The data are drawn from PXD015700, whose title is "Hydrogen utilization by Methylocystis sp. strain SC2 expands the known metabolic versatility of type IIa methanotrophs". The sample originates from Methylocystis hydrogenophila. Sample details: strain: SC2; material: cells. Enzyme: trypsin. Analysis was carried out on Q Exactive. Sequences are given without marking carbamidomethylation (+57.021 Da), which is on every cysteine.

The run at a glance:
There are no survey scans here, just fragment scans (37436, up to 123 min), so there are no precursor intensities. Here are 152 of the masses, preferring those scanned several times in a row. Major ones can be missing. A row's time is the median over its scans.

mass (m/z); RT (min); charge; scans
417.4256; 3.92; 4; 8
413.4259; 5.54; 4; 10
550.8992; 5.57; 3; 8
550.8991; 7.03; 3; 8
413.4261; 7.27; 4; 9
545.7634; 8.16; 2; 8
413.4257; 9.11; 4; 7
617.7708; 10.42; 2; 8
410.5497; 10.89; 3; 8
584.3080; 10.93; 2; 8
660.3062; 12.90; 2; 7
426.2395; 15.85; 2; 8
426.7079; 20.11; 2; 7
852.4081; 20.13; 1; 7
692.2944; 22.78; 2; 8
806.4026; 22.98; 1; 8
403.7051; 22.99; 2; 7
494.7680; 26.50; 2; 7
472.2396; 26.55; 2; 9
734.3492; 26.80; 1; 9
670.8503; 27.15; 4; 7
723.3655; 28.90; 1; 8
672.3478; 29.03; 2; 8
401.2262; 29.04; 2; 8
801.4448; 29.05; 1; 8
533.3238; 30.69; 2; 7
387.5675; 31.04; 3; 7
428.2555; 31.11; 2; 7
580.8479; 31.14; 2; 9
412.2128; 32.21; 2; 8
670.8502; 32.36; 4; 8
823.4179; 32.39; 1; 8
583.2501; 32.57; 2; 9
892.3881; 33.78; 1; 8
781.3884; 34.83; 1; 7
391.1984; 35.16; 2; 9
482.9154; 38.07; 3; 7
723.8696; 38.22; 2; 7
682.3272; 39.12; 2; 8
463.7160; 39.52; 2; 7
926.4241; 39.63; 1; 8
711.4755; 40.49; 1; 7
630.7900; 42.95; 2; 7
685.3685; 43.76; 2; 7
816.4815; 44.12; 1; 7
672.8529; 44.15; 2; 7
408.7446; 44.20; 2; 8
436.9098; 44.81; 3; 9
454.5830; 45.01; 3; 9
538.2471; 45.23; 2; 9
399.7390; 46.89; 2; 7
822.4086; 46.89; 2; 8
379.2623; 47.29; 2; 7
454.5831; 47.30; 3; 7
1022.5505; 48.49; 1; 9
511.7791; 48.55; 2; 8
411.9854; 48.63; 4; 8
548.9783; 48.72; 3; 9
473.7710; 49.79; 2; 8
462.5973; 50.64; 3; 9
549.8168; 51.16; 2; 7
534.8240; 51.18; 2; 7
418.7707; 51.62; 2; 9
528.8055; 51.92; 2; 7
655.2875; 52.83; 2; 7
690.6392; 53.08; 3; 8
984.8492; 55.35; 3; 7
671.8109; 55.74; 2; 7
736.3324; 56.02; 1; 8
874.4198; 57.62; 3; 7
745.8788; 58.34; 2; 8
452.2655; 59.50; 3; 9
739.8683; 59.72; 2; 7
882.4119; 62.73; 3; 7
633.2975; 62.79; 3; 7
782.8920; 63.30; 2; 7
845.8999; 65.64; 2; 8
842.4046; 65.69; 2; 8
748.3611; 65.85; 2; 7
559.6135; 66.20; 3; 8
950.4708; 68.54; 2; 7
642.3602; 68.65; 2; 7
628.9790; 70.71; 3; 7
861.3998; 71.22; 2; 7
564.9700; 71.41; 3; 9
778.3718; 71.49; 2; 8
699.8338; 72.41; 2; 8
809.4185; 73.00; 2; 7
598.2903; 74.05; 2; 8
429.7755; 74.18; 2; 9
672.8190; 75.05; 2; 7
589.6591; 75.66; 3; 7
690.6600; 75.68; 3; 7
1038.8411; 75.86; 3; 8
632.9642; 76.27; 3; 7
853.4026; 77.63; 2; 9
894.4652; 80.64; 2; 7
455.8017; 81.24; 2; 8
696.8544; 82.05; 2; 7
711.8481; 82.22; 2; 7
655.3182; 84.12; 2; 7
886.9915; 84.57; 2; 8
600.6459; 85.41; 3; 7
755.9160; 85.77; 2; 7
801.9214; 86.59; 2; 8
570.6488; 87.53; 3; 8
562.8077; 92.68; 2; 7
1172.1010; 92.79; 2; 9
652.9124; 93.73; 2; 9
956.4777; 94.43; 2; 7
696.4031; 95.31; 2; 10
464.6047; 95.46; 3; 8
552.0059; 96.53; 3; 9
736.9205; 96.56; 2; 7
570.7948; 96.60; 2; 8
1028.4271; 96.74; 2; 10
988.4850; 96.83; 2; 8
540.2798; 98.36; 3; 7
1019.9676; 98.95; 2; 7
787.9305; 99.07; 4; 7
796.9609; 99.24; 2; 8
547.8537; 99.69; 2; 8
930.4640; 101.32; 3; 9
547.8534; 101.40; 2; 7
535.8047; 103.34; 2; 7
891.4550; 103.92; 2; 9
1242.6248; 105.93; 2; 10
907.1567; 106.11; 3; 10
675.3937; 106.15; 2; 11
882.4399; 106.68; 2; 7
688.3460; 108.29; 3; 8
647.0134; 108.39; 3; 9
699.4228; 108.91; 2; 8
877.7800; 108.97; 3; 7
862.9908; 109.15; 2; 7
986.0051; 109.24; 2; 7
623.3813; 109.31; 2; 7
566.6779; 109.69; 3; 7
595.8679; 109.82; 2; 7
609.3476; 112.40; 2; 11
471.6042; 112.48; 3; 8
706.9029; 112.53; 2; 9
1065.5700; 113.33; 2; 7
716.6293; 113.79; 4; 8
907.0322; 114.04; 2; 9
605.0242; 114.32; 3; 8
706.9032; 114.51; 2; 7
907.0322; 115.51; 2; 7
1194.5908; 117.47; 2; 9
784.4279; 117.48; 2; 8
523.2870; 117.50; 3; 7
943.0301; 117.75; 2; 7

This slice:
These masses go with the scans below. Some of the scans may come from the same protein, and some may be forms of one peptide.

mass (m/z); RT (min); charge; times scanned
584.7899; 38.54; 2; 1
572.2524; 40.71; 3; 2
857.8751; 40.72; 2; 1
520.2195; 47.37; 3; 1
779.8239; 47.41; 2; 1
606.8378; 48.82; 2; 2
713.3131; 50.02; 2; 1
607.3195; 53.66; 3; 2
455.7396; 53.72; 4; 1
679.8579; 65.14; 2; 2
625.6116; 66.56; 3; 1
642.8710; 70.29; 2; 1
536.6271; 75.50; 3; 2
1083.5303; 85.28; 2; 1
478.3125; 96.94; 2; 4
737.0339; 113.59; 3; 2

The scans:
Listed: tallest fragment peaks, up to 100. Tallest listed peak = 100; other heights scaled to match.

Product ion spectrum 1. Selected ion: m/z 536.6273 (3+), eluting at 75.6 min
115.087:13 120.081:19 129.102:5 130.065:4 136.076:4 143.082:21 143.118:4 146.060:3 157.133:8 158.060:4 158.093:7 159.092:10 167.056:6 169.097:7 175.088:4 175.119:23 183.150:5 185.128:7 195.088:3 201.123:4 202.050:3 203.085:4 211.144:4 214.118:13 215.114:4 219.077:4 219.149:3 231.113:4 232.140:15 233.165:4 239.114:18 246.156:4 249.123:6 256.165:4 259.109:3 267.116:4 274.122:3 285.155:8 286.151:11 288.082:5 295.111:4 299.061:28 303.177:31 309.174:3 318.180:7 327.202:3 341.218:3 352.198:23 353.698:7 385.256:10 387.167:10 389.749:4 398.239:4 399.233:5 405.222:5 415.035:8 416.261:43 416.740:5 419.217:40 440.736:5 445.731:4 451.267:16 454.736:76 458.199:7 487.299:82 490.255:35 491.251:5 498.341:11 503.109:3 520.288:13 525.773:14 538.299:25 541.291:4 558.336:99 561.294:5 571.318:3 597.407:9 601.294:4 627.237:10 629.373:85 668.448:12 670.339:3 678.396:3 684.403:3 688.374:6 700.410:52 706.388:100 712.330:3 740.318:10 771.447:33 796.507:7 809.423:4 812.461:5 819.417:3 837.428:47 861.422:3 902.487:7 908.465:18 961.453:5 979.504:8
Peptide call: THLVSPAMAAAAAIAGR
Confidence: 99%
Peaks accounted for:
| m/z | ion |
|---|---|
| 706.388 | b7 |
| 558.336 | y6 |
| 629.373 | y7 |
| 487.299 | y5 |
| 454.736 | b9++ |
| 700.410 | y8 |
| 837.428 | b8 |
| 416.261 | y4 |
| 419.217 | b8++ |
| 490.255 | b10++ |
| 771.447 | y9 |
| 303.177 | y3 |
| 538.299 | b5 |
| 175.119 | y1 |
| 352.198 | b3 |
| 143.082 | internal AA |
| 239.114 | b2 |
| 908.465 | b9 |
| 451.267 | b4 |
| 232.140 | y2 |
| 525.773 | b11++ |
| 214.118 | internal AAA |
| 115.087 | internal AA-CO |
| 520.288 | b5-H2O |
| 286.151 | y3-NH3 |
| 387.167 | internal SPAM |
| 979.504 | b10 |
| 157.133 | internal AI-CO |
| 285.155 | internal AAAA |
| 902.487 | y10 |
| 169.097 | internal PA |
| 353.698 | b7++ |
| 185.128 | internal AI |
| 158.093 | y1-NH3 |
| 318.180 | b6++ |
| 688.374 | b7-H2O |
| 399.233 | y4-NH3 |
| 561.294 | b12++ |
| 175.088 | internal AM-CO |
| 215.114 | y2-NH3 |
| 445.731 | b9-H2O++ |
| 203.085 | internal AM |
| 256.165 | internal AAI |
| 819.417 | b8-H2O |
| 309.174 | b6-H2O++ |
| 678.396 | a7 |
| 327.202 | internal AAAI |
| 274.122 | internal AMA |

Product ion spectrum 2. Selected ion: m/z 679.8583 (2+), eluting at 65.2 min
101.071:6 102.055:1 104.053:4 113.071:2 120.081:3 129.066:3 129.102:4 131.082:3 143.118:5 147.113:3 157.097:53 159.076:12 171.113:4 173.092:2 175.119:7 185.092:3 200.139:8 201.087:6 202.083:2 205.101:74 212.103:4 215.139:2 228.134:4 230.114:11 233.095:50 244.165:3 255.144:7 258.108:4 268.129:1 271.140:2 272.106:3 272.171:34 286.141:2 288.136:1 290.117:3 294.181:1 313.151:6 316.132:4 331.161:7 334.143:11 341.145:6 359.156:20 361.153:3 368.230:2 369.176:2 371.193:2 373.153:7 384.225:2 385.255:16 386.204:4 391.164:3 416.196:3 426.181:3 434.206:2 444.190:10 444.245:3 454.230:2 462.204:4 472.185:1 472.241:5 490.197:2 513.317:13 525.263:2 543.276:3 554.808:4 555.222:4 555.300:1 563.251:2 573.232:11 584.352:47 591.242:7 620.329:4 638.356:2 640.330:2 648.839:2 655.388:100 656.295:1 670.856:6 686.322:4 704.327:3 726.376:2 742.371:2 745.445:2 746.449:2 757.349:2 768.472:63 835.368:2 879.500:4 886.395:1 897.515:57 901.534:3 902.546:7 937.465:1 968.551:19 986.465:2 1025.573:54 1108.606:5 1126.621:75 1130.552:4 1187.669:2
Peptide call: TMTGAEIAAQLPR
Confidence: 99%
Peaks accounted for:
| m/z | ion |
|---|---|
| 655.388 | y6 |
| 1126.621 | y11 |
| 205.101 | a2 |
| 768.472 | y7 |
| 897.515 | y8 |
| 1025.573 | y10 |
| 233.095 | b2 |
| 584.352 | y5 |
| 272.171 | y2 |
| 359.156 | internal TGAE |
| 968.551 | y9 |
| 385.255 | y3 |
| 513.317 | y4 |
| 159.076 | internal TG |
| 230.114 | internal TGA |
| 573.232 | b6-H2O |
| 334.143 | b3 |
| 444.190 | b5-H2O |
| 175.119 | y1 |
| 591.242 | b6 |
| 373.153 | b4-H2O |
| 255.144 | y2-NH3 |
| 670.856 | precursor-H2O++ |
| 101.071 | imm(Q) |
| 201.087 | internal AE |
| 1108.606 | y11-H2O |
| 620.329 | y12-H2O++ |
| 462.204 | b5 |
| 212.103 | internal TGA-H2O |
| 258.108 | internal GAE |
| 686.322 | b7-H2O |
| 104.053 | imm(M) |
| 554.808 | y11-H2O++ |
| 879.500 | y8-H2O |
| 316.132 | b3-H2O |
| 272.106 | internal MTG-H2O |
| 391.164 | b4 |
| 290.117 | internal MTG |
| 704.327 | b7 |
| 129.066 | internal GA |
| 361.153 | internal MTGA |
| 131.082 | internal TG-CO |
| 173.092 | internal AE-CO |
| 384.225 | internal IAAQ |
| 271.140 | internal AAQ |
| 638.356 | y6-NH3 |
| 757.349 | b8-H2O |
| 563.251 | a6 |
| 434.206 | a5 |
| 368.230 | y3-NH3 |
| 371.193 | internal GAEI |
| 102.055 | imm(E) |
| 555.300 | y11-NH3++ |

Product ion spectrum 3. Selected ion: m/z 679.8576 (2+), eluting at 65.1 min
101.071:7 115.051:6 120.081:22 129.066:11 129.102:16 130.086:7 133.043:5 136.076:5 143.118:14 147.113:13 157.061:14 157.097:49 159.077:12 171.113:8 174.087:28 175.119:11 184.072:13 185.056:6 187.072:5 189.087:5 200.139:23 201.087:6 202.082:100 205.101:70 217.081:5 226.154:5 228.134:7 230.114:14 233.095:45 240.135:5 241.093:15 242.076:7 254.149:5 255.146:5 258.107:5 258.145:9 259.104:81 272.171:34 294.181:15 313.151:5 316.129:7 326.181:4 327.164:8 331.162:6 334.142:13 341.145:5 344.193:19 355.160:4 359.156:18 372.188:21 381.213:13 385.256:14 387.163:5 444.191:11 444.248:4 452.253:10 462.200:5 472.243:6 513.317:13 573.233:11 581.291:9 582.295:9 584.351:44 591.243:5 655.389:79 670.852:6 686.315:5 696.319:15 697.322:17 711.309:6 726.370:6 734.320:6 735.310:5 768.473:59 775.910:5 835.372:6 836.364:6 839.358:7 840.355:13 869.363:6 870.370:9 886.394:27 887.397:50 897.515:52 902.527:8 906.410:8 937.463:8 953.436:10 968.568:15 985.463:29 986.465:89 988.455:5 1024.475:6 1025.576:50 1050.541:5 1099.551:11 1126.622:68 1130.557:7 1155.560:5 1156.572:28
Same precursor as scan 2 and at about the same time. The peaks in common include that scan's y3, y4, y5, y6, y7, y8, y10 and y11.
Peptide call: TMTGAEIAAQLPR
Confidence: 99%
Peaks accounted for:
| m/z | ion |
|---|---|
| 655.389 | y6 |
| 205.101 | a2 |
| 1126.622 | y11 |
| 768.473 | y7 |
| 897.515 | y8 |
| 1025.576 | y10 |
| 233.095 | b2 |
| 584.351 | y5 |
| 272.171 | y2 |
| 359.156 | internal TGAE |
| 230.114 | internal TGA |
| 385.256 | y3 |
| 513.317 | y4 |
| 334.142 | b3 |
| 175.119 | y1 |
| 573.233 | b6-H2O |
| 444.191 | b5-H2O |
| 316.129 | b3-H2O |
| 101.071 | imm(Q) |
| 670.852 | precursor-H2O++ |
| 258.107 | internal GAE |
| 255.146 | y2-NH3 |
| 591.243 | b6 |
| 686.315 | b7-H2O |
| 462.200 | b5 |

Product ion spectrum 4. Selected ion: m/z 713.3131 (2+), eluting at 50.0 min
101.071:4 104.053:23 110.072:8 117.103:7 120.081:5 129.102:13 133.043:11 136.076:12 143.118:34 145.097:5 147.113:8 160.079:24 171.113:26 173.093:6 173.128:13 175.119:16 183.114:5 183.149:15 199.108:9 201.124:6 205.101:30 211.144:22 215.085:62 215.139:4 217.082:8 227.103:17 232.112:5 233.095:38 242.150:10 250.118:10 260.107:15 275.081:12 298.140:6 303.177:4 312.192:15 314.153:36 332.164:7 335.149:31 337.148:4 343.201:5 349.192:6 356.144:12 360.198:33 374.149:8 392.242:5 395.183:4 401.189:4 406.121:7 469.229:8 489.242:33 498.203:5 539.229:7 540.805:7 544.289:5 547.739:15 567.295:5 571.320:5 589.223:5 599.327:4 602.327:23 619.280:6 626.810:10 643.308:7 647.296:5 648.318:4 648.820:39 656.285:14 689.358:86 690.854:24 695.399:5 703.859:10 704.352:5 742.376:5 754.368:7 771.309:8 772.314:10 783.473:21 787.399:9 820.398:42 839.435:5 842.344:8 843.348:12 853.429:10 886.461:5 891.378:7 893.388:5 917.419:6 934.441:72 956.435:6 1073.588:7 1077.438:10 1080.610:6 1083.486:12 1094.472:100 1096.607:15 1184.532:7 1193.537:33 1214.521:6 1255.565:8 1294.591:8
Peptide call: MTVCNMSIEGGAR
Confidence: 90%
Peaks accounted for:
| m/z | ion |
|---|---|
| 1094.472 | y10 |
| 689.358 | y7 |
| 934.441 | y9 |
| 215.085 | b2-H2O |
| 820.398 | y8 |
| 233.095 | b2 |
| 314.153 | b3-H2O |
| 360.198 | y4 |
| 1193.537 | y11 |
| 489.242 | y5 |
| 205.101 | a2 |
| 602.327 | y6 |
| 104.053 | imm(M) |
| 175.119 | y1 |
| 547.739 | y10++ |
| 260.107 | internal VC |
| 173.128 | internal TV-CO |
| 275.081 | internal CN |
| 133.043 | imm(C(cam)) |
| 1077.438 | y10-NH3 |
| 1294.591 | y12 |
| 374.149 | internal VCN |
| 406.121 | internal CNM |
| 539.229 | y10-NH3++ |
| 332.164 | b3 |
| 917.419 | y9-NH3 |
| 201.124 | internal TV |
| 183.114 | internal TV-H2O |
| 232.112 | internal VC-CO |
| 303.177 | y3 |

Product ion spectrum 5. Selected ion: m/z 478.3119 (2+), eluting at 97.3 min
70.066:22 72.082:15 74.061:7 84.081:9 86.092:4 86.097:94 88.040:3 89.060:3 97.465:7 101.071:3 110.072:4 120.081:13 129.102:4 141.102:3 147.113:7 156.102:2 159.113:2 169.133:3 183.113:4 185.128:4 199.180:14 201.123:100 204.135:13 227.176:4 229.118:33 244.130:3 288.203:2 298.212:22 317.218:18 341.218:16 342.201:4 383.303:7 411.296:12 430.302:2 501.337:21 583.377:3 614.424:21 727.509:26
Peptide call: DIILAIIGK
Confidence: 99%
Peaks accounted for:
| m/z | ion |
|---|---|
| 201.123 | a2 |
| 86.097 | imm(L/I) |
| 229.118 | b2 |
| 727.509 | y7 |
| 298.212 | internal ILA |
| 501.337 | y5 |
| 614.424 | y6 |
| 317.218 | y3 |
| 199.180 | internal II-CO |
| 204.135 | y2 |
| 411.296 | internal IILA |
| 84.081 | imm(K-NH3) |
| 147.113 | y1 |
| 185.128 | internal LA |
| 129.102 | y1-H2O |
| 227.176 | internal II |
| 342.201 | b3 |
| 88.040 | a1 |
| 430.302 | y4 |

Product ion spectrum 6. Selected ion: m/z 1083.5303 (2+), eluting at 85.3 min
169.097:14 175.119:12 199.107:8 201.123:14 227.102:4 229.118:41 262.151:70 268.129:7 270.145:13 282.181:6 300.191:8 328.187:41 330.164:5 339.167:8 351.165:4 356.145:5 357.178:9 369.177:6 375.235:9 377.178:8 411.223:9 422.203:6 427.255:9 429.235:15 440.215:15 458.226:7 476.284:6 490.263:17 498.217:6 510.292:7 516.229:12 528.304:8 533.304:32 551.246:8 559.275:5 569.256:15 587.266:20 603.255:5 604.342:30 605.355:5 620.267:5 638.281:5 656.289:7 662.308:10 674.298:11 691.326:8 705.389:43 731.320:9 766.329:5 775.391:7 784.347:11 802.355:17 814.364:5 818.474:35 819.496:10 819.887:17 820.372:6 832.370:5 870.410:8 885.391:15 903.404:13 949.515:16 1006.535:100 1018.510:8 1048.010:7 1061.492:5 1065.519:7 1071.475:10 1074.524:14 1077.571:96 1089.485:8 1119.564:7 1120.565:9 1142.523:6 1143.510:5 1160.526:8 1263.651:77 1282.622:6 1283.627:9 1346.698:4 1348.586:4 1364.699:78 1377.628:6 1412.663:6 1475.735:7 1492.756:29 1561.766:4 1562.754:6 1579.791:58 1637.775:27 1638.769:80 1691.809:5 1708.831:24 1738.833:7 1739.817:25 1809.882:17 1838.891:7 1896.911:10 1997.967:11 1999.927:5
Peptide call: APTSTESQTWAGMLTAGTISR
Confidence: 99%
Peaks accounted for:
| m/z | ion |
|---|---|
| 1006.535 | y10 |
| 1077.571 | y11 |
| 1364.699 | y13 |
| 1263.651 | y12 |
| 262.151 | y2 |
| 1579.791 | y15 |
| 705.389 | y7 |
| 818.474 | y8 |
| 533.304 | y5 |
| 604.342 | y6 |
| 1492.756 | y14 |
| 1708.831 | y16 |
| 587.266 | b6 |
| 802.355 | b8 |
| 1809.882 | y17 |
| 949.515 | y9 |
| 569.256 | b6-H2O |
| 440.215 | b5-H2O |
| 885.391 | b9-H2O |
| 1074.524 | precursor-H2O++ |
| 201.123 | internal IS |
| 169.097 | b2 |
| 903.404 | b9 |
| 270.145 | b3 |
| 175.119 | y1 |
| 516.229 | internal PTSTE |
| 1997.967 | y19 |
| 784.347 | b8-H2O |
| 674.298 | b7 |
| 1896.911 | y18 |
| 1071.475 | b10-H2O |
| 357.178 | b4 |
| 375.235 | y3 |
| 1089.485 | b10 |
| 199.107 | internal PT |
| 1160.526 | b11 |
| 339.167 | b4-H2O |
| 1048.010 | y20++ |
| 656.289 | b7-H2O |
| 458.226 | b5 |
| 1475.735 | y14-NH3 |
| 476.284 | y4 |
| 1562.754 | y15-NH3 |
| 559.275 | a6 |
| 1691.809 | y16-NH3 |
| 1061.492 | a10 |
| 1348.586 | b13 |
| 1561.766 | y15-H2O |
| 1346.698 | y13-H2O |

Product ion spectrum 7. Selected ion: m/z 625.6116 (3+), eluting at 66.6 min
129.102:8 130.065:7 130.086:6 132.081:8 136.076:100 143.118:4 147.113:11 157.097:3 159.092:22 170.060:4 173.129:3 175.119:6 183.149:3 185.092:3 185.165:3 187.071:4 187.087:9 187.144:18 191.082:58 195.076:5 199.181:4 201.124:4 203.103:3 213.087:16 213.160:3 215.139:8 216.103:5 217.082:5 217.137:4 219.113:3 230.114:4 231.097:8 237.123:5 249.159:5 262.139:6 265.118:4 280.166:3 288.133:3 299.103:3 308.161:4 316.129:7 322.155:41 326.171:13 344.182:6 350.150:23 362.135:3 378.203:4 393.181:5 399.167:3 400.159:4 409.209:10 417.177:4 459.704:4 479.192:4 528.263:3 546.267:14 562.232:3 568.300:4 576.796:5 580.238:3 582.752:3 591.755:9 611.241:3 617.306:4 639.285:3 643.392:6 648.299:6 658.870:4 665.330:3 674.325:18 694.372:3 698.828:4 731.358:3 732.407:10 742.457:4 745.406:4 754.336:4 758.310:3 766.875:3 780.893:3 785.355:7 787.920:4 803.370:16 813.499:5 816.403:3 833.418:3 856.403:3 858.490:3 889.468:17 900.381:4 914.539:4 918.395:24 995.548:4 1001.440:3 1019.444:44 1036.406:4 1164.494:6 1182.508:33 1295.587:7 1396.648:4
Peptide call: YWETLYTDEGAHFDK
Confidence: 99%
Peaks accounted for:
| m/z | ion |
|---|---|
| 136.076 | imm(Y) |
| 1019.444 | y9 |
| 322.155 | a2 |
| 1182.508 | y10 |
| 918.395 | y8 |
| 350.150 | b2 |
| 159.092 | imm(W) |
| 187.144 | internal TL-CO |
| 674.325 | y6 |
| 213.087 | internal ET-H2O |
| 803.370 | y7 |
| 546.267 | y4 |
| 326.171 | internal ETL-H2O |
| 147.113 | y1 |
| 409.209 | y3 |
| 591.755 | y10++ |
| 215.139 | internal TL |
| 129.102 | y1-H2O |
| 231.097 | internal ET |
| 785.355 | y7-H2O |
| 316.129 | internal WE |
| 1295.587 | y11 |
| 130.086 | y1-NH3 |
| 1164.494 | y10-H2O |
| 344.182 | internal ETL |
| 648.299 | y11++ |
| 262.139 | y2 |
| 393.181 | y7-H2O++ |
| 237.123 | internal YT-CO |
| 217.082 | internal TD |
| 754.336 | y13-H2O++ |
| 1396.648 | y12 |
| 417.177 | internal WET |
| 617.306 | y5 |
| 459.704 | y8++ |
| 265.118 | internal YT |
| 698.828 | y12++ |
| 378.203 | internal TLY |
| 479.192 | b3 |
| 900.381 | y8-H2O |
| 400.159 | internal HFD |
| 187.071 | internal EG |
| 1001.440 | y9-H2O |
| 203.103 | internal ET-CO |
| 639.285 | y11-H2O++ |
| 562.232 | b4-H2O |
| 288.133 | internal WE-CO |
| 580.238 | b4 |
| 399.167 | internal WET-H2O |
| 582.752 | y10-H2O++ |
| 528.263 | y4-H2O |

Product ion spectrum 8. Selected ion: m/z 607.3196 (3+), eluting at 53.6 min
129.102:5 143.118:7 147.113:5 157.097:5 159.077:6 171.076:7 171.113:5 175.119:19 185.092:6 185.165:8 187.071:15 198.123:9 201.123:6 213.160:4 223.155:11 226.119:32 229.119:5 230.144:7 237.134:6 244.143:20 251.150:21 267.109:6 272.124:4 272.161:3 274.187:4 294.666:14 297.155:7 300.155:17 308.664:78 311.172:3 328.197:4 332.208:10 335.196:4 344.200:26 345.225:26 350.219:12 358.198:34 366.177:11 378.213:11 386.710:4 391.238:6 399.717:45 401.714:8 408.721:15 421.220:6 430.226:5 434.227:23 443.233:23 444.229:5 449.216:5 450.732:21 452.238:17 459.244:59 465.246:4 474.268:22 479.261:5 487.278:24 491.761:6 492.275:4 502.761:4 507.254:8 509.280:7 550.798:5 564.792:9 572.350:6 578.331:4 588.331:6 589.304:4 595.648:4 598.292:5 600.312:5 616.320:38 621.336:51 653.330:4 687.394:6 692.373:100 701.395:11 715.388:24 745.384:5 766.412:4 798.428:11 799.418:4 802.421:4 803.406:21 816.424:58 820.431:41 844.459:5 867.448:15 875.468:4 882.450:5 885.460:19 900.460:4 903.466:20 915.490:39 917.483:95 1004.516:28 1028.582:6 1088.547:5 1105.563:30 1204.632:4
Peptide call: HLVHEVTSPQAFEGLR
Confidence: 99%
Peaks accounted for:
| m/z | ion |
|---|---|
| 692.373 | y6 |
| 917.483 | y8 |
| 308.664 | b5++ |
| 459.244 | y8++ |
| 621.336 | y5 |
| 399.717 | b7-H2O++ |
| 820.431 | y7 |
| 616.320 | b5 |
| 358.198 | b6++ |
| 226.119 | internal PQ |
| 1105.563 | y10 |
| 1004.516 | y9 |
| 345.225 | y3 |
| 715.388 | b6 |
| 487.278 | b4 |
| 443.233 | b8-H2O++ |
| 474.268 | y4 |
| 803.406 | y7-NH3 |
| 450.732 | y8-NH3++ |
| 251.150 | b2 |
| 903.466 | b8 |
| 244.143 | b4++ |
| 885.460 | b8-H2O |
| 175.119 | y1 |
| 452.238 | b8++ |
| 408.721 | b7++ |
| 350.219 | b3 |
| 223.155 | a2 |
| 798.428 | b7-H2O |
| 366.177 | internal VHE |
| 332.208 | b3-H2O |
| 198.123 | internal PQ-CO |
| 564.792 | b10++ |
| 185.165 | internal LV-CO |
| 401.714 | y7-H2O++ |
| 297.155 | internal PQA |
| 143.118 | internal GL-CO |
| 491.761 | b9-H2O++ |
| 237.134 | internal VH |
| 267.109 | internal HE |
| 687.394 | a6 |
| 201.123 | internal VT |
| 185.092 | internal SP |
| 600.312 | b11++ |
| 171.113 | internal GL |
| 229.119 | internal EV |
| 479.261 | internal LVHE |
| 157.097 | internal SP-CO |
| 1204.632 | y11 |
| 328.197 | y3-NH3 |
| 502.761 | y9++ |
| 465.246 | internal VHEV |
| 802.421 | y7-H2O |
| 900.460 | y8-NH3 |
| 875.468 | a8 |
| 213.160 | internal LV |
| 311.172 | y5++ |
Looks chimeric with: GEIVDENALVR/2 at m/z 607.82, with b2 187.071, y2 274.187, b3 300.155, y5 572.350, y6 701.395, y7 816.424, y8 915.490

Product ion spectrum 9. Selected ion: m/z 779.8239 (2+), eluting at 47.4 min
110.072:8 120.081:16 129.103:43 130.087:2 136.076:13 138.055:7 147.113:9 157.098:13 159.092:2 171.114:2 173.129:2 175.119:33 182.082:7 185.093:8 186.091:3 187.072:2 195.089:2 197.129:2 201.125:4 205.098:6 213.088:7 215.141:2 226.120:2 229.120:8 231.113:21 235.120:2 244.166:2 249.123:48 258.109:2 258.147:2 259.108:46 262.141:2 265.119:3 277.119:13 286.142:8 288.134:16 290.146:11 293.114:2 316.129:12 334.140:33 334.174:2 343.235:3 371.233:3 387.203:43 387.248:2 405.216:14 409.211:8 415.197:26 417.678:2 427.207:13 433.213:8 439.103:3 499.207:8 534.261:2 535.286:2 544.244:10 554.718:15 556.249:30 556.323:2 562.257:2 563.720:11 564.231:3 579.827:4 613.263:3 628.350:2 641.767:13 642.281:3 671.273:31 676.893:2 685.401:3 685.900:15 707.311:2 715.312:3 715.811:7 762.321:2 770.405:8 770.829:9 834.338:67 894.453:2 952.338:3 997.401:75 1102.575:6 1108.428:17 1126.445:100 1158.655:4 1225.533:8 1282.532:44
Peptide call: EFGVEYYDEHDR
Confidence: 99%
Peaks accounted for:
| m/z | ion |
|---|---|
| 1126.445 | y8 |
| 997.401 | y7 |
| 834.338 | y6 |
| 249.123 | a2 |
| 259.108 | b2-H2O |
| 1282.532 | y10 |
| 129.103 | internal GV-CO |
| 334.140 | b3 |
| 175.119 | y1 |
| 671.273 | y5 |
| 556.249 | y4 |
| 415.197 | b4-H2O |
| 1108.428 | y8-H2O |
| 120.081 | imm(F) |
| 554.718 | y8-H2O++ |
| 405.216 | a4 |
| 427.207 | y3 |
| 157.098 | internal GV |
| 136.076 | imm(Y) |
| 641.767 | y10++ |
| 277.119 | b2 |
| 316.129 | b3-H2O |
| 290.146 | y2 |
| 563.720 | y8++ |
| 544.244 | b5-H2O |
| 770.829 | precursor-H2O++ |
| 110.072 | imm(H) |
| 433.213 | b4 |
| 286.142 | internal GVE |
| 229.120 | internal VE |
| 499.207 | y7++ |
| 1225.533 | y9 |
| 205.098 | internal FG |
| 201.125 | internal VE-CO |
| 613.263 | y9++ |
| 265.119 | internal EY-CO |
| 715.312 | y11++ |
| 534.261 | a5 |
| 417.678 | y6++ |
| 707.311 | b6-H2O |
| 562.257 | b5 |
| 293.114 | internal EY |

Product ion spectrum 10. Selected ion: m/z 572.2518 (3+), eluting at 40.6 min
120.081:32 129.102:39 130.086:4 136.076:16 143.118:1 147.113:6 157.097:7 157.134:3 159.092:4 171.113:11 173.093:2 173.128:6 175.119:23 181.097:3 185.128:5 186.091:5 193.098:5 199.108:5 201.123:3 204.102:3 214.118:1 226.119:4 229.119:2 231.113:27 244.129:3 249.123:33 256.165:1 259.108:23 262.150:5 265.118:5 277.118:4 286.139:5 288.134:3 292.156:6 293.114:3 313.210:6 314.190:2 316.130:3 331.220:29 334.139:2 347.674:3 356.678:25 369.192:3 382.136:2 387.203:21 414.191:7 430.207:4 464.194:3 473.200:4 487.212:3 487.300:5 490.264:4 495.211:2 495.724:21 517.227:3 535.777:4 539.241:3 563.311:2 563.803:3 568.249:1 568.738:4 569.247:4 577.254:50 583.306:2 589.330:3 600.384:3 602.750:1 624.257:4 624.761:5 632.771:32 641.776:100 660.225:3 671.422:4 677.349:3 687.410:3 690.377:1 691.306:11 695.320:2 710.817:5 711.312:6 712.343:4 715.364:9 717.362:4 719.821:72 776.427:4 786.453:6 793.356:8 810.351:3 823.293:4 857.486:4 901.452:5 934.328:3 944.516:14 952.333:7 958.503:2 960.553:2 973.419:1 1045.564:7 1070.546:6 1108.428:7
Compared with scan 9, this peptide measures about 156.10 Da heavier. The peaks in common include scan 9's b2, b3 and y1. Moved by the same mass, divided by the ion's charge: scan 9's y3 to 583.306 (y4 here), y4 to 712.343 (y5 here), y6++ to 495.724 (y7++ here), y7++ to 577.254 (y8++ here), y8++ to 641.776 (y9++ here).
Peptide call: EFGVEYYDEHDRR
Confidence: 99%
Peaks accounted for:
| m/z | ion |
|---|---|
| 641.776 | y9++ |
| 719.821 | y11++ |
| 577.254 | y8++ |
| 129.102 | internal GV-CO |
| 249.123 | a2 |
| 120.081 | imm(F) |
| 632.771 | y9-H2O++ |
| 331.220 | y2 |
| 356.678 | y5++ |
| 259.108 | b2-H2O |
| 175.119 | y1 |
| 495.724 | y7++ |
| 136.076 | imm(Y) |
| 691.306 | y10++ |
| 793.356 | y12++ |
| 414.191 | y6++ |
| 157.097 | internal GV |
| 711.312 | y11-NH3++ |
| 292.156 | y4++ |
| 313.210 | y2-H2O |
| 710.817 | y11-H2O++ |
| 286.139 | internal GVE |
| 265.118 | internal EY-CO |
| 277.118 | b2 |
| 568.738 | y8-NH3++ |
| 712.343 | y5 |
| 316.130 | b3-H2O |
| 201.123 | internal VE-CO |
| 347.674 | y5-H2O++ |
| 293.114 | internal EY |
| 810.351 | y6-NH3 |
| 487.212 | y7-NH3++ |
| 583.306 | y4 |
| 229.119 | internal VE |
| 382.136 | internal DEH |
| 334.139 | b3 |
| 695.320 | y5-NH3 |
| 314.190 | y2-NH3 |
| 568.249 | y8-H2O++ |
| 973.419 | y7-NH3 |

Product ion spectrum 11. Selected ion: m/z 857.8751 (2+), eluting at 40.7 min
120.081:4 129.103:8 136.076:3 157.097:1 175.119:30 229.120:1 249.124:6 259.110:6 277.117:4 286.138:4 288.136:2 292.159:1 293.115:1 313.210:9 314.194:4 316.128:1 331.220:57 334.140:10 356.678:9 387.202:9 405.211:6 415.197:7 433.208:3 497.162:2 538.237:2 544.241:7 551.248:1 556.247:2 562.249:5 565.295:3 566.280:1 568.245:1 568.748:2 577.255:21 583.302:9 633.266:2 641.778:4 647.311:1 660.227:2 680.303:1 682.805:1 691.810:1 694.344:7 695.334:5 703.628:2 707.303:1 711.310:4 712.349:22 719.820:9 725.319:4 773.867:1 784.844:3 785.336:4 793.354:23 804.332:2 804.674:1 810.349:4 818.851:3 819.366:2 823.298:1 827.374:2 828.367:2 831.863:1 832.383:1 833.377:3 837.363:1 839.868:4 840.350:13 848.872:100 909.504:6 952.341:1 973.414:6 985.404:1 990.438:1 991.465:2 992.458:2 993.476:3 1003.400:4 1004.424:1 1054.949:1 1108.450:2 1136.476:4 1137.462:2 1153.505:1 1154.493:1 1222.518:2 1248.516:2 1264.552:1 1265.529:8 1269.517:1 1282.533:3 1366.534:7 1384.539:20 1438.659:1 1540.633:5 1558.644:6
The same neutral mass as scan 10, at another charge and at about the same time. The peaks in common include scan 10's y1, y2, y4, y5, y8++, y9++, y11++ and y12++.
Peptide call: EFGVEYYDEHDRR
Confidence: 99%
Peaks accounted for:
| m/z | ion |
|---|---|
| 848.872 | precursor-H2O++ |
| 331.220 | y2 |
| 175.119 | y1 |
| 793.354 | y12++ |
| 712.349 | y5 |
| 577.255 | y8++ |
| 1384.539 | b11 |
| 334.140 | b3 |
| 313.210 | y2-H2O |
| 583.302 | y4 |
| 719.820 | y11++ |
| 1265.529 | y9-NH3 |
| 129.103 | internal GV-CO |
| 415.197 | b4-H2O |
| 1366.534 | b11-H2O |
| 694.344 | y5-H2O |
| 544.241 | b5-H2O |
| 249.124 | a2 |
| 259.110 | b2-H2O |
| 973.414 | y7-NH3 |
| 405.211 | a4 |
| 562.249 | b5 |
| 1540.633 | b12 |
| 1003.400 | b8 |
| 314.194 | y2-NH3 |
| 641.778 | y9++ |
| 810.349 | y6-NH3 |
| 1136.476 | y8-NH3 |
| 725.319 | b6 |
| 711.310 | y11-NH3++ |
| 277.117 | b2 |
| 286.138 | internal GVE |
| 120.081 | imm(F) |
| 1282.533 | y9 |
| 784.844 | y12-NH3++ |
| 433.208 | b4 |
| 565.295 | y4-H2O |
| 136.076 | imm(Y) |
| 633.266 | y9-NH3++ |
| 827.374 | y6 |
| 568.748 | y8-NH3++ |
| 497.162 | internal DEHD |
| 538.237 | internal EHDR |
| 985.404 | b8-H2O |
| 1153.505 | y8 |
| 707.303 | b6-H2O |
| 990.438 | y7 |
| 157.097 | internal GV |
| 1269.517 | b10 |
| 682.805 | y10-NH3++ |
| 293.115 | internal EY |
| 316.128 | b3-H2O |
| 566.280 | y4-NH3 |
| 568.245 | y8-H2O++ |
| 229.120 | internal VE |

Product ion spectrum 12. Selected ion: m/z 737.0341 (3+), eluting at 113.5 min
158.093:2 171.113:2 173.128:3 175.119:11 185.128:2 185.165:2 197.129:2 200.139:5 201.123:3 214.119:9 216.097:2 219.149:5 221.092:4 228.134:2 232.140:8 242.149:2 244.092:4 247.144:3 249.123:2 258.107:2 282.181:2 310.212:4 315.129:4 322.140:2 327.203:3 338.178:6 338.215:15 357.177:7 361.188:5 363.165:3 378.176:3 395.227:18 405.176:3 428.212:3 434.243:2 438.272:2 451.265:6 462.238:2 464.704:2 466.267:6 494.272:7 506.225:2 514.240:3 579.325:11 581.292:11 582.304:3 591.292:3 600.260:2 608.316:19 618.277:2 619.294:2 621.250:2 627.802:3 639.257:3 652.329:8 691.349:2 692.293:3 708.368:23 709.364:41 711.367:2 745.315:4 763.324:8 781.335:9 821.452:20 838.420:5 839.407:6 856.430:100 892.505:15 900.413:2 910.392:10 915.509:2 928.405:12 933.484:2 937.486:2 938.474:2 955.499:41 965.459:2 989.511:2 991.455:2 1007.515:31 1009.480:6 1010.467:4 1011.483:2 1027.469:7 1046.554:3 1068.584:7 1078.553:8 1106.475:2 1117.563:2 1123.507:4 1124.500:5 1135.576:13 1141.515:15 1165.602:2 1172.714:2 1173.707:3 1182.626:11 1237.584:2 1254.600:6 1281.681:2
Peptide call: YGTTTDAAFVNLVFTNVYGR
Confidence: 99%
Peaks accounted for:
| m/z | ion |
|---|---|
| 856.430 | y7 |
| 955.499 | y8 |
| 709.364 | y6 |
| 608.316 | y5 |
| 1141.515 | b11 |
| 928.405 | b9 |
| 175.119 | y1 |
| 1182.626 | y10 |
| 910.392 | b9-H2O |
| 214.119 | internal VN |
| 781.335 | b8 |
| 763.324 | b8-H2O |
| 232.140 | y2 |
| 1068.584 | y9 |
| 494.272 | y4 |
| 1027.469 | b10 |
| 1254.600 | b12 |
| 839.407 | y7-NH3 |
| 361.188 | internal FVN |
| 200.139 | internal NL-CO |
| 219.149 | internal FV-CO |
| 838.420 | y7-H2O |
| 1124.500 | b11-H2O isotope |
| 221.092 | b2 |
| 1123.507 | b11-H2O |
| 327.203 | internal VNL |
| 247.144 | internal FV |
| 692.293 | b7-H2O |
| 405.176 | b4-H2O |
| 639.257 | b6 |
| 378.176 | y3-NH3 |
| 363.165 | internal FTN |
| 591.292 | y5-NH3 |
| 258.107 | internal DAA |
| 938.474 | y8-NH3 |
| 322.140 | b3 |
| 249.123 | internal FT |
| 228.134 | internal NL |
| 937.486 | y8-H2O |
| 462.238 | internal VFTN |
| 691.349 | y6-H2O |
| 1165.602 | y10-NH3 |
| 158.093 | y1-NH3 |
| 621.250 | b6-H2O |
| 216.097 | internal TN |
| 506.225 | b5-H2O |
| 900.413 | a9 |

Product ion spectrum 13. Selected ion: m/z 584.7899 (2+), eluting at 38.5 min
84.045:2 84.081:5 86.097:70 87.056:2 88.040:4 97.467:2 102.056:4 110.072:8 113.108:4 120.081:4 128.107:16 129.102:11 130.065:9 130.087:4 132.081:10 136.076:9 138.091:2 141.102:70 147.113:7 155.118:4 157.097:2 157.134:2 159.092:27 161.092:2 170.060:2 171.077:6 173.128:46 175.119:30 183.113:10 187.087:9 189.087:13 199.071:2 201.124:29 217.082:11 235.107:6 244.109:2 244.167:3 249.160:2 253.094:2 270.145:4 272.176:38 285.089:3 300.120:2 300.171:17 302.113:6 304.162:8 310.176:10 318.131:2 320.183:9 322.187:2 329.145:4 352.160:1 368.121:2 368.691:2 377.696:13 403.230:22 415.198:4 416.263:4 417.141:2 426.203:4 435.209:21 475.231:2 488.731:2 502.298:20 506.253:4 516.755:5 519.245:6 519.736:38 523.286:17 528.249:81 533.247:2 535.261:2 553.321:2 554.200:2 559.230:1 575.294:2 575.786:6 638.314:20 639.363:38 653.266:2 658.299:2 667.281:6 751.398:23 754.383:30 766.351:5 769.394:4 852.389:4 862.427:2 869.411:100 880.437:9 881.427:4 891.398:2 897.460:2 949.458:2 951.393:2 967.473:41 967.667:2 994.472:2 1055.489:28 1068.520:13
Peptide call: not identified

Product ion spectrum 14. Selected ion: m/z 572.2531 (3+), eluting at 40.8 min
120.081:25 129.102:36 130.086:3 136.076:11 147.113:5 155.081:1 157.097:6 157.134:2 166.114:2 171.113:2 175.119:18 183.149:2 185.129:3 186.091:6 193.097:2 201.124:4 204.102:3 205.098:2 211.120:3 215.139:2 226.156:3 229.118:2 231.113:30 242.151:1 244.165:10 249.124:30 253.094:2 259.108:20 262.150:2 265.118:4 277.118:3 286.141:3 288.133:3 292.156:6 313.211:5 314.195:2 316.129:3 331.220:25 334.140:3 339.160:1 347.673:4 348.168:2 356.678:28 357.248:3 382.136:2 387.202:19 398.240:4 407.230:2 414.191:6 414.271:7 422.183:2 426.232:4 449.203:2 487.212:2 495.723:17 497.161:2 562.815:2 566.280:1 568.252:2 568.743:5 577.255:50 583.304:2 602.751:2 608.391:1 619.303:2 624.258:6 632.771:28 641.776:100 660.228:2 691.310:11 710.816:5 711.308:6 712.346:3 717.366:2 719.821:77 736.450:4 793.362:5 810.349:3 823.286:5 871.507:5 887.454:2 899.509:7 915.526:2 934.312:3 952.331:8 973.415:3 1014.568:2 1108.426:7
The same neutral mass as scan 11, at another charge and at about the same time. Shared peaks include scan 11's y1, y2, y4, y5, y8++, y9++, y11++ and y12++.
Peptide call: EFGVEYYDEHDRR
Confidence: 99%
Peaks accounted for:
| m/z | ion |
|---|---|
| 641.776 | y9++ |
| 719.821 | y11++ |
| 577.255 | y8++ |
| 129.102 | internal GV-CO |
| 249.124 | a2 |
| 356.678 | y5++ |
| 632.771 | y9-H2O++ |
| 331.220 | y2 |
| 120.081 | imm(F) |
| 259.108 | b2-H2O |
| 175.119 | y1 |
| 495.723 | y7++ |
| 691.310 | y10++ |
| 136.076 | imm(Y) |
| 157.097 | internal GV |
| 711.308 | y11-NH3++ |
| 292.156 | y4++ |
| 414.191 | y6++ |
| 568.743 | y8-NH3++ |
| 793.362 | y12++ |
| 313.211 | y2-H2O |
| 710.816 | y11-H2O++ |
| 201.124 | internal VE-CO |
| 347.673 | y5-H2O++ |
| 810.349 | y6-NH3 |
| 277.118 | b2 |
| 712.346 | y5 |
| 316.129 | b3-H2O |
| 334.140 | b3 |
| 286.141 | internal GVE |
| 973.415 | y7-NH3 |
| 229.118 | internal VE |
| 382.136 | internal DEH |
| 314.195 | y2-NH3 |
| 568.252 | y8-H2O++ |
| 487.212 | y7-NH3++ |
| 449.203 | internal GVEY |
| 583.304 | y4 |
| 348.168 | y5-NH3++ |
| 166.114 | y2++ |
| 205.098 | internal FG |
| 253.094 | internal HD |
| 497.161 | internal DEHD |
| 566.280 | y4-NH3 |

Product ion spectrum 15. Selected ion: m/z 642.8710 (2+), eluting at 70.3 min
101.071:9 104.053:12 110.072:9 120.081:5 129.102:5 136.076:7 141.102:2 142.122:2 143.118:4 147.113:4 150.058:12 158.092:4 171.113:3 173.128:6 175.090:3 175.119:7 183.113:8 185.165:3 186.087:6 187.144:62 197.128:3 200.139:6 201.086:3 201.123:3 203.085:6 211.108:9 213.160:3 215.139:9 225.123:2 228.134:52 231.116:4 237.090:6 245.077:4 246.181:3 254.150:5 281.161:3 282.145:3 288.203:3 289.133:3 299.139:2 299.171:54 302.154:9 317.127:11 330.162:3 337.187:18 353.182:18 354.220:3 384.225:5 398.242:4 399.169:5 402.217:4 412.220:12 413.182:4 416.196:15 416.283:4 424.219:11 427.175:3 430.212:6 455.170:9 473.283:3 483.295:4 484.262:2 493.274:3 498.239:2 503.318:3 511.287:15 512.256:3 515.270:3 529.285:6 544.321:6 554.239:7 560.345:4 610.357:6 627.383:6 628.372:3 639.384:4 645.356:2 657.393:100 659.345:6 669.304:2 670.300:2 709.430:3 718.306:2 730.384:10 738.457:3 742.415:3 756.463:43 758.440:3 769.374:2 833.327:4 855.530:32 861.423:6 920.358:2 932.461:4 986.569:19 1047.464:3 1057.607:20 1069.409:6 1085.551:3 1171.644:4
Peptide call: INAMVVPGSGLVK
Confidence: 99%
Peaks accounted for:
| m/z | ion |
|---|---|
| 657.393 | y7 |
| 299.171 | b3 |
| 228.134 | b2 |
| 756.463 | y8 |
| 855.530 | y9 |
| 1057.607 | y11 |
| 986.569 | y10 |
| 416.196 | internal NAMV |
| 511.287 | internal PGSGLV |
| 104.053 | imm(M) |
| 412.220 | internal PGSGL |
| 317.127 | internal NAM |
| 211.108 | b2-NH3 |
| 302.154 | internal AMV |
| 529.285 | b5 |
| 430.212 | b4 |
| 186.087 | internal NA |
| 203.085 | internal AM |
| 200.139 | a2 |
| 129.102 | y1-H2O |
| 254.150 | internal VPG |
| 143.118 | internal GL-CO |
| 158.092 | internal NA-CO |
| 413.182 | b4-NH3 |
| 639.384 | y7-H2O |
| 231.116 | internal MV |
| 147.113 | y1 |
| 560.345 | y6 |
| 1171.644 | y12 |
| 416.283 | y4 |
| 402.217 | a4 |
| 197.128 | internal VP |
| 185.165 | internal LV-CO |
| 175.090 | internal AM-CO |
| 738.457 | y8-H2O |
| 281.161 | b3-H2O |
| 512.256 | b5-NH3 |
| 213.160 | internal LV |
| 246.181 | y2 |
| 503.318 | y5 |
| 171.113 | internal GL |
| 282.145 | b3-NH3 |

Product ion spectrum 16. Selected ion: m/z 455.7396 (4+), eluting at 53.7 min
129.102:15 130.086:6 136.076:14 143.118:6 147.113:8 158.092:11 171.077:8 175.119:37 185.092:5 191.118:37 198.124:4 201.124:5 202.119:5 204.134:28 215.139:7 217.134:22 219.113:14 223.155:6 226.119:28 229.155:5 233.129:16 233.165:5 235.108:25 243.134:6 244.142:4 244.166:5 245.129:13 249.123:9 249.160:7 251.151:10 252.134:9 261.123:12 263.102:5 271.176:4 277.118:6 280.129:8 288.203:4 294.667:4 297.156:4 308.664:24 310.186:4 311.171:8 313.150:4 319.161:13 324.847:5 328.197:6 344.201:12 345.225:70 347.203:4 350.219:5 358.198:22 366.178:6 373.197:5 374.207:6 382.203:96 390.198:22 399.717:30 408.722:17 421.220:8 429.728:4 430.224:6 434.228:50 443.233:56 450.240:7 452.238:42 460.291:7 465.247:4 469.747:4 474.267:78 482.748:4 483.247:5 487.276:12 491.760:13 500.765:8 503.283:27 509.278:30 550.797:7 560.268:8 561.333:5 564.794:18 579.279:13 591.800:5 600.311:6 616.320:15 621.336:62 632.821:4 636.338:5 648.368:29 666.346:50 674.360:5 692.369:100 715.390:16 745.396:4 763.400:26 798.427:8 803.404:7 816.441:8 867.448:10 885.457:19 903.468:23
Same neutral mass as scan 8, in a different charge state and at about the same time. Recurring here: scan 8's b10++, b11++, y1, y3, y4, y5, y5++ and y6.
Peptide call: HLVHEVTSPQAFEGLR
Confidence: 99%
Peaks accounted for:
| m/z | ion |
|---|---|
| 692.369 | y6 |
| 474.267 | y4 |
| 345.225 | y3 |
| 621.336 | y5 |
| 443.233 | b8-H2O++ |
| 452.238 | b8++ |
| 191.118 | internal AF-CO |
| 175.119 | y1 |
| 399.717 | b7-H2O++ |
| 226.119 | internal PQ |
| 308.664 | b5++ |
| 903.468 | b8 |
| 358.198 | b6++ |
| 885.457 | b8-H2O |
| 564.794 | b10++ |
| 408.722 | b7++ |
| 715.390 | b6 |
| 616.320 | b5 |
| 219.113 | internal AF |
| 491.760 | b9-H2O++ |
| 487.276 | b4 |
| 158.092 | y1-NH3 |
| 251.151 | b2 |
| 249.123 | internal FE-CO |
| 798.427 | b7-H2O |
| 500.765 | b9++ |
| 311.171 | y5++ |
| 816.441 | b7 |
| 450.240 | y8-H2O++ |
| 803.404 | y7-NH3 |
| 328.197 | y3-NH3 |
| 277.118 | internal FE |
| 600.311 | b11++ |
| 366.178 | internal VHE |
| 223.155 | a2 |
| 185.092 | internal SP |
| 350.219 | b3 |
| 674.360 | y6-H2O |
| 201.124 | internal VT |
| 591.800 | b11-NH3++ |
| 297.156 | internal PQA |
| 288.203 | y2 |
| 198.124 | internal PQ-CO |
| 244.142 | b4++ |
| 271.176 | y2-NH3 |
| 313.150 | internal SPQ |
| 465.247 | internal VHEV |

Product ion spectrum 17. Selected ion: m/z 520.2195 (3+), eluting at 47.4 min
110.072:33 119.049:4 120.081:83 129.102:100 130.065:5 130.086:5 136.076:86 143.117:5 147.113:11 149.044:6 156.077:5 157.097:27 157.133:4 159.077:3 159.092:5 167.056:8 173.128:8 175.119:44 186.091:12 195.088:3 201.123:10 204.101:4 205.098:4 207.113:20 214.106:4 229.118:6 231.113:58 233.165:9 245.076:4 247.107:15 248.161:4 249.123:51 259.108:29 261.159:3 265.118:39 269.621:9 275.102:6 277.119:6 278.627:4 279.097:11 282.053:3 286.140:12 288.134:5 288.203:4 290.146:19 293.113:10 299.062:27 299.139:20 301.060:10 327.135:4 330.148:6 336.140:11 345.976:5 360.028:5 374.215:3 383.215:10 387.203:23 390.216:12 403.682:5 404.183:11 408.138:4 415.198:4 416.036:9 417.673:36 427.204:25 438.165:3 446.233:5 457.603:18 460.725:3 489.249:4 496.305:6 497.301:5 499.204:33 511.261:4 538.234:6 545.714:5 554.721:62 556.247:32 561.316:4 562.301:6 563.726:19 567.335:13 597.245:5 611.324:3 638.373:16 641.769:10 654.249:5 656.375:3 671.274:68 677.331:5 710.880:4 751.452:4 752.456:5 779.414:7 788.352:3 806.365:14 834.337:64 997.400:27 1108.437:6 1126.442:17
The same neutral mass as scan 9, at another charge and at about the same time. Recurring here: scan 9's y5, y6, y6++, y7, y7++, y8, y8++ and y10++.
Peptide call: EFGVEYYDEHDR
Confidence: 99%
Peaks accounted for:
| m/z | ion |
|---|---|
| 129.102 | internal GV-CO |
| 136.076 | imm(Y) |
| 120.081 | imm(F) |
| 671.274 | y5 |
| 834.337 | y6 |
| 554.721 | y8-H2O++ |
| 249.123 | a2 |
| 175.119 | y1 |
| 265.118 | internal EY-CO |
| 417.673 | y6++ |
| 110.072 | imm(H) |
| 499.204 | y7++ |
| 556.247 | y4 |
| 259.108 | b2-H2O |
| 157.097 | internal GV |
| 997.400 | y7 |
| 427.204 | y3 |
| 563.726 | y8++ |
| 290.146 | y2 |
| 1126.442 | y8 |
| 286.140 | internal GVE |
| 279.097 | internal YD |
| 336.140 | y5++ |
| 201.123 | internal VE-CO |
| 641.769 | y10++ |
| 293.113 | internal EY |
| 269.621 | y4-H2O++ |
| 229.118 | internal VE |
| 275.102 | internal EY-H2O |
| 277.119 | b2 |
| 1108.437 | y8-H2O |
| 538.234 | y4-H2O |
| 654.249 | y5-NH3 |
| 415.198 | b4-H2O |
| 327.135 | y5-H2O++ |
| 408.138 | internal YDE |
| 245.076 | internal DE |
| 205.098 | y3-H2O++ |
| 214.106 | y3++ |
| 278.627 | y4++ |

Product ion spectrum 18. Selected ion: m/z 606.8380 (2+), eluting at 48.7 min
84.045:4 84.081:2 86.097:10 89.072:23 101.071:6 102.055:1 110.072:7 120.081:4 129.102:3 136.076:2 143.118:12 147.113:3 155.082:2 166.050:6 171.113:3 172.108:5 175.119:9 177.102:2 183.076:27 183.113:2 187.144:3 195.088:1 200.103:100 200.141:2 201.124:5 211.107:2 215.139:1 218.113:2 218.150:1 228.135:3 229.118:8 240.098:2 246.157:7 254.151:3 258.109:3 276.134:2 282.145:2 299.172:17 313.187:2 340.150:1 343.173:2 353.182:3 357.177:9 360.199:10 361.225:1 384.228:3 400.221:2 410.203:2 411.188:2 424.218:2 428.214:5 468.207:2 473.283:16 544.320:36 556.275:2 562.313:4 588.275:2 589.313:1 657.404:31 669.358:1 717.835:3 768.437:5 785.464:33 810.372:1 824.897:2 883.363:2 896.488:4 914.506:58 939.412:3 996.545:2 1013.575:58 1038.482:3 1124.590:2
Peptide call: AQVEQLALNAR
Confidence: 99%
Peaks accounted for:
| m/z | ion |
|---|---|
| 200.103 | b2 |
| 1013.575 | y9 |
| 914.506 | y8 |
| 544.320 | y5 |
| 785.464 | y7 |
| 657.404 | y6 |
| 183.076 | b2-NH3 |
| 299.172 | b3 |
| 473.283 | y4 |
| 360.199 | y3 |
| 86.097 | imm(L/I) |
| 175.119 | y1 |
| 357.177 | internal QVE |
| 229.118 | internal VE |
| 246.157 | y2 |
| 101.071 | imm(Q) |
| 201.124 | internal VE-CO |
| 428.214 | b4 |
| 768.437 | y7-NH3 |
| 172.108 | a2 |
| 896.488 | y8-H2O |
| 84.045 | imm(E-H2O) |
| 562.313 | y10-H2O++ |
| 258.109 | internal EQ |
| 228.135 | internal QV |
| 282.145 | b3-NH3 |
| 996.545 | y9-NH3 |
| 211.107 | internal VE-H2O |
| 200.141 | internal QV-CO |
| 411.188 | b4-NH3 |
| 556.275 | b5 |
| 240.098 | internal EQ-H2O |
| 343.173 | y3-NH3 |
| 400.221 | a4 |
| 313.187 | internal QLA |
| 410.203 | b4-H2O |
| 669.358 | b6 |
| 102.055 | imm(E) |

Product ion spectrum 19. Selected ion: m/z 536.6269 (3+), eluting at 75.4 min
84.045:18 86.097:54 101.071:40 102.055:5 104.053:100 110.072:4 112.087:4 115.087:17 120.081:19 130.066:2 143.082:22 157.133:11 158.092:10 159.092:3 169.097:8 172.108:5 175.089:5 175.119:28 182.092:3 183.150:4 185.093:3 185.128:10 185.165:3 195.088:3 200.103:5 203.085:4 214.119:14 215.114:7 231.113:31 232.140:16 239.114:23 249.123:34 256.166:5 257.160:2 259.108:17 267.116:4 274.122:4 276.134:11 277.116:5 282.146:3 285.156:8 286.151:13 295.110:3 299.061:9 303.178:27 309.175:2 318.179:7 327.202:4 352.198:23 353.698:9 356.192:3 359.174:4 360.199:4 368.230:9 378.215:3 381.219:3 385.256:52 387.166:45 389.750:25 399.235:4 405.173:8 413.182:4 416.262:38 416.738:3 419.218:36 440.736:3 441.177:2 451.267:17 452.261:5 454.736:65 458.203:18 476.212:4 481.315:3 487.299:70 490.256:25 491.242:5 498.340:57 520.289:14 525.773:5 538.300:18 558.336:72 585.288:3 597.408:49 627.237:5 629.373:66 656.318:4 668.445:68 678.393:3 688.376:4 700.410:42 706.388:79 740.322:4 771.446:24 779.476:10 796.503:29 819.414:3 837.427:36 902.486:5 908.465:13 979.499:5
The same precursor as scan 1 and at about the same time. Recurring here: that scan's y3, y4, y5, y6, y7, y8, y9 and y10.
Peptide call: THLVSPAMAAAAAIAGR
Confidence: 99%
Peaks accounted for:
| m/z | ion |
|---|---|
| 104.053 | imm(M) |
| 706.388 | b7 |
| 558.336 | y6 |
| 487.299 | y5 |
| 629.373 | y7 |
| 454.736 | b9++ |
| 86.097 | imm(L/I) |
| 700.410 | y8 |
| 416.262 | y4 |
| 837.427 | b8 |
| 419.218 | b8++ |
| 175.119 | y1 |
| 303.178 | y3 |
| 490.256 | b10++ |
| 771.446 | y9 |
| 352.198 | b3 |
| 239.114 | b2 |
| 143.082 | internal AA |
| 538.300 | b5 |
| 115.087 | internal AA-CO |
| 451.267 | b4 |
| 232.140 | y2 |
| 520.289 | b5-H2O |
| 214.119 | internal AAA |
| 908.465 | b9 |
| 286.151 | y3-NH3 |
| 157.133 | internal AI-CO |
| 158.092 | y1-NH3 |
| 185.128 | internal AI |
| 353.698 | b7++ |
| 169.097 | internal PA |
| 285.156 | internal AAAA |
| 215.114 | y2-NH3 |
| 318.179 | b6++ |
| 256.166 | internal AAI |
| 175.089 | internal AM-CO |
| 525.773 | b11++ |
| 902.486 | y10 |
| 979.499 | b10 |
| 688.376 | b7-H2O |
| 110.072 | imm(H) |
| 203.085 | internal AM |
| 327.202 | internal AAAI |
| 112.087 | imm(R-NH3) |
| 399.235 | y4-NH3 |
| 274.122 | internal AMA |
| 819.414 | b8-H2O |
| 678.393 | a7 |
| 185.093 | internal SP |
| 309.175 | b6-H2O++ |

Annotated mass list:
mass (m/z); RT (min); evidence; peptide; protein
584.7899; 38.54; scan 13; unlabelled; -
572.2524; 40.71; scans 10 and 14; EFGVEYYDEHDRR; leuC
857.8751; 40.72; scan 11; EFGVEYYDEHDRR; leuC
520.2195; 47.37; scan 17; EFGVEYYDEHDR; leuC
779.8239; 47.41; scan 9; EFGVEYYDEHDR; leuC
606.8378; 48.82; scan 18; AQVEQLALNAR; leuC
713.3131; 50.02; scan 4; MTVCNMSIEGGAR; leuC
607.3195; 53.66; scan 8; HLVHEVTSPQAFEGLR; leuC
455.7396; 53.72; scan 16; HLVHEVTSPQAFEGLR; leuC
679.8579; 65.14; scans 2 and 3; TMTGAEIAAQLPR; DUF4214 domain-containing protein (A0A3G8M069)
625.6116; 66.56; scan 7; YWETLYTDEGAHFDK; leuC
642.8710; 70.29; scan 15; INAMVVPGSGLVK; leuC
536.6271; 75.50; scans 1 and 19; THLVSPAMAAAAAIAGR; a variant or close relative of leuC
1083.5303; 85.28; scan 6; APTSTESQTWAGMLTAGTISR; DUF4214 domain-containing protein (A0A3G8M069)
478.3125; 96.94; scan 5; DIILAIIGK; leuC
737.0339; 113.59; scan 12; YGTTTDAAFVNLVFTNVYGR; DUF4214 domain-containing protein (A0A3G8M069)

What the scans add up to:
- Scans 1, 4, 5, 7, 8, 9, 10, 11, 14, 15, 16, 17, 18 and 19: 9 peptides of 3-isopropylmalate dehydratase large subunit (leuC, A0ABX6EH57, Methylocystis rosea) or of its close relatives.
- Scans 2, 3, 6 and 12: 3 peptides of DUF4214 domain-containing protein (EHO51_00090, A0A3G8M069, Methylocystis rosea). These scans cover residues 2197-2209 and 2234-2274 of its 2553 residues.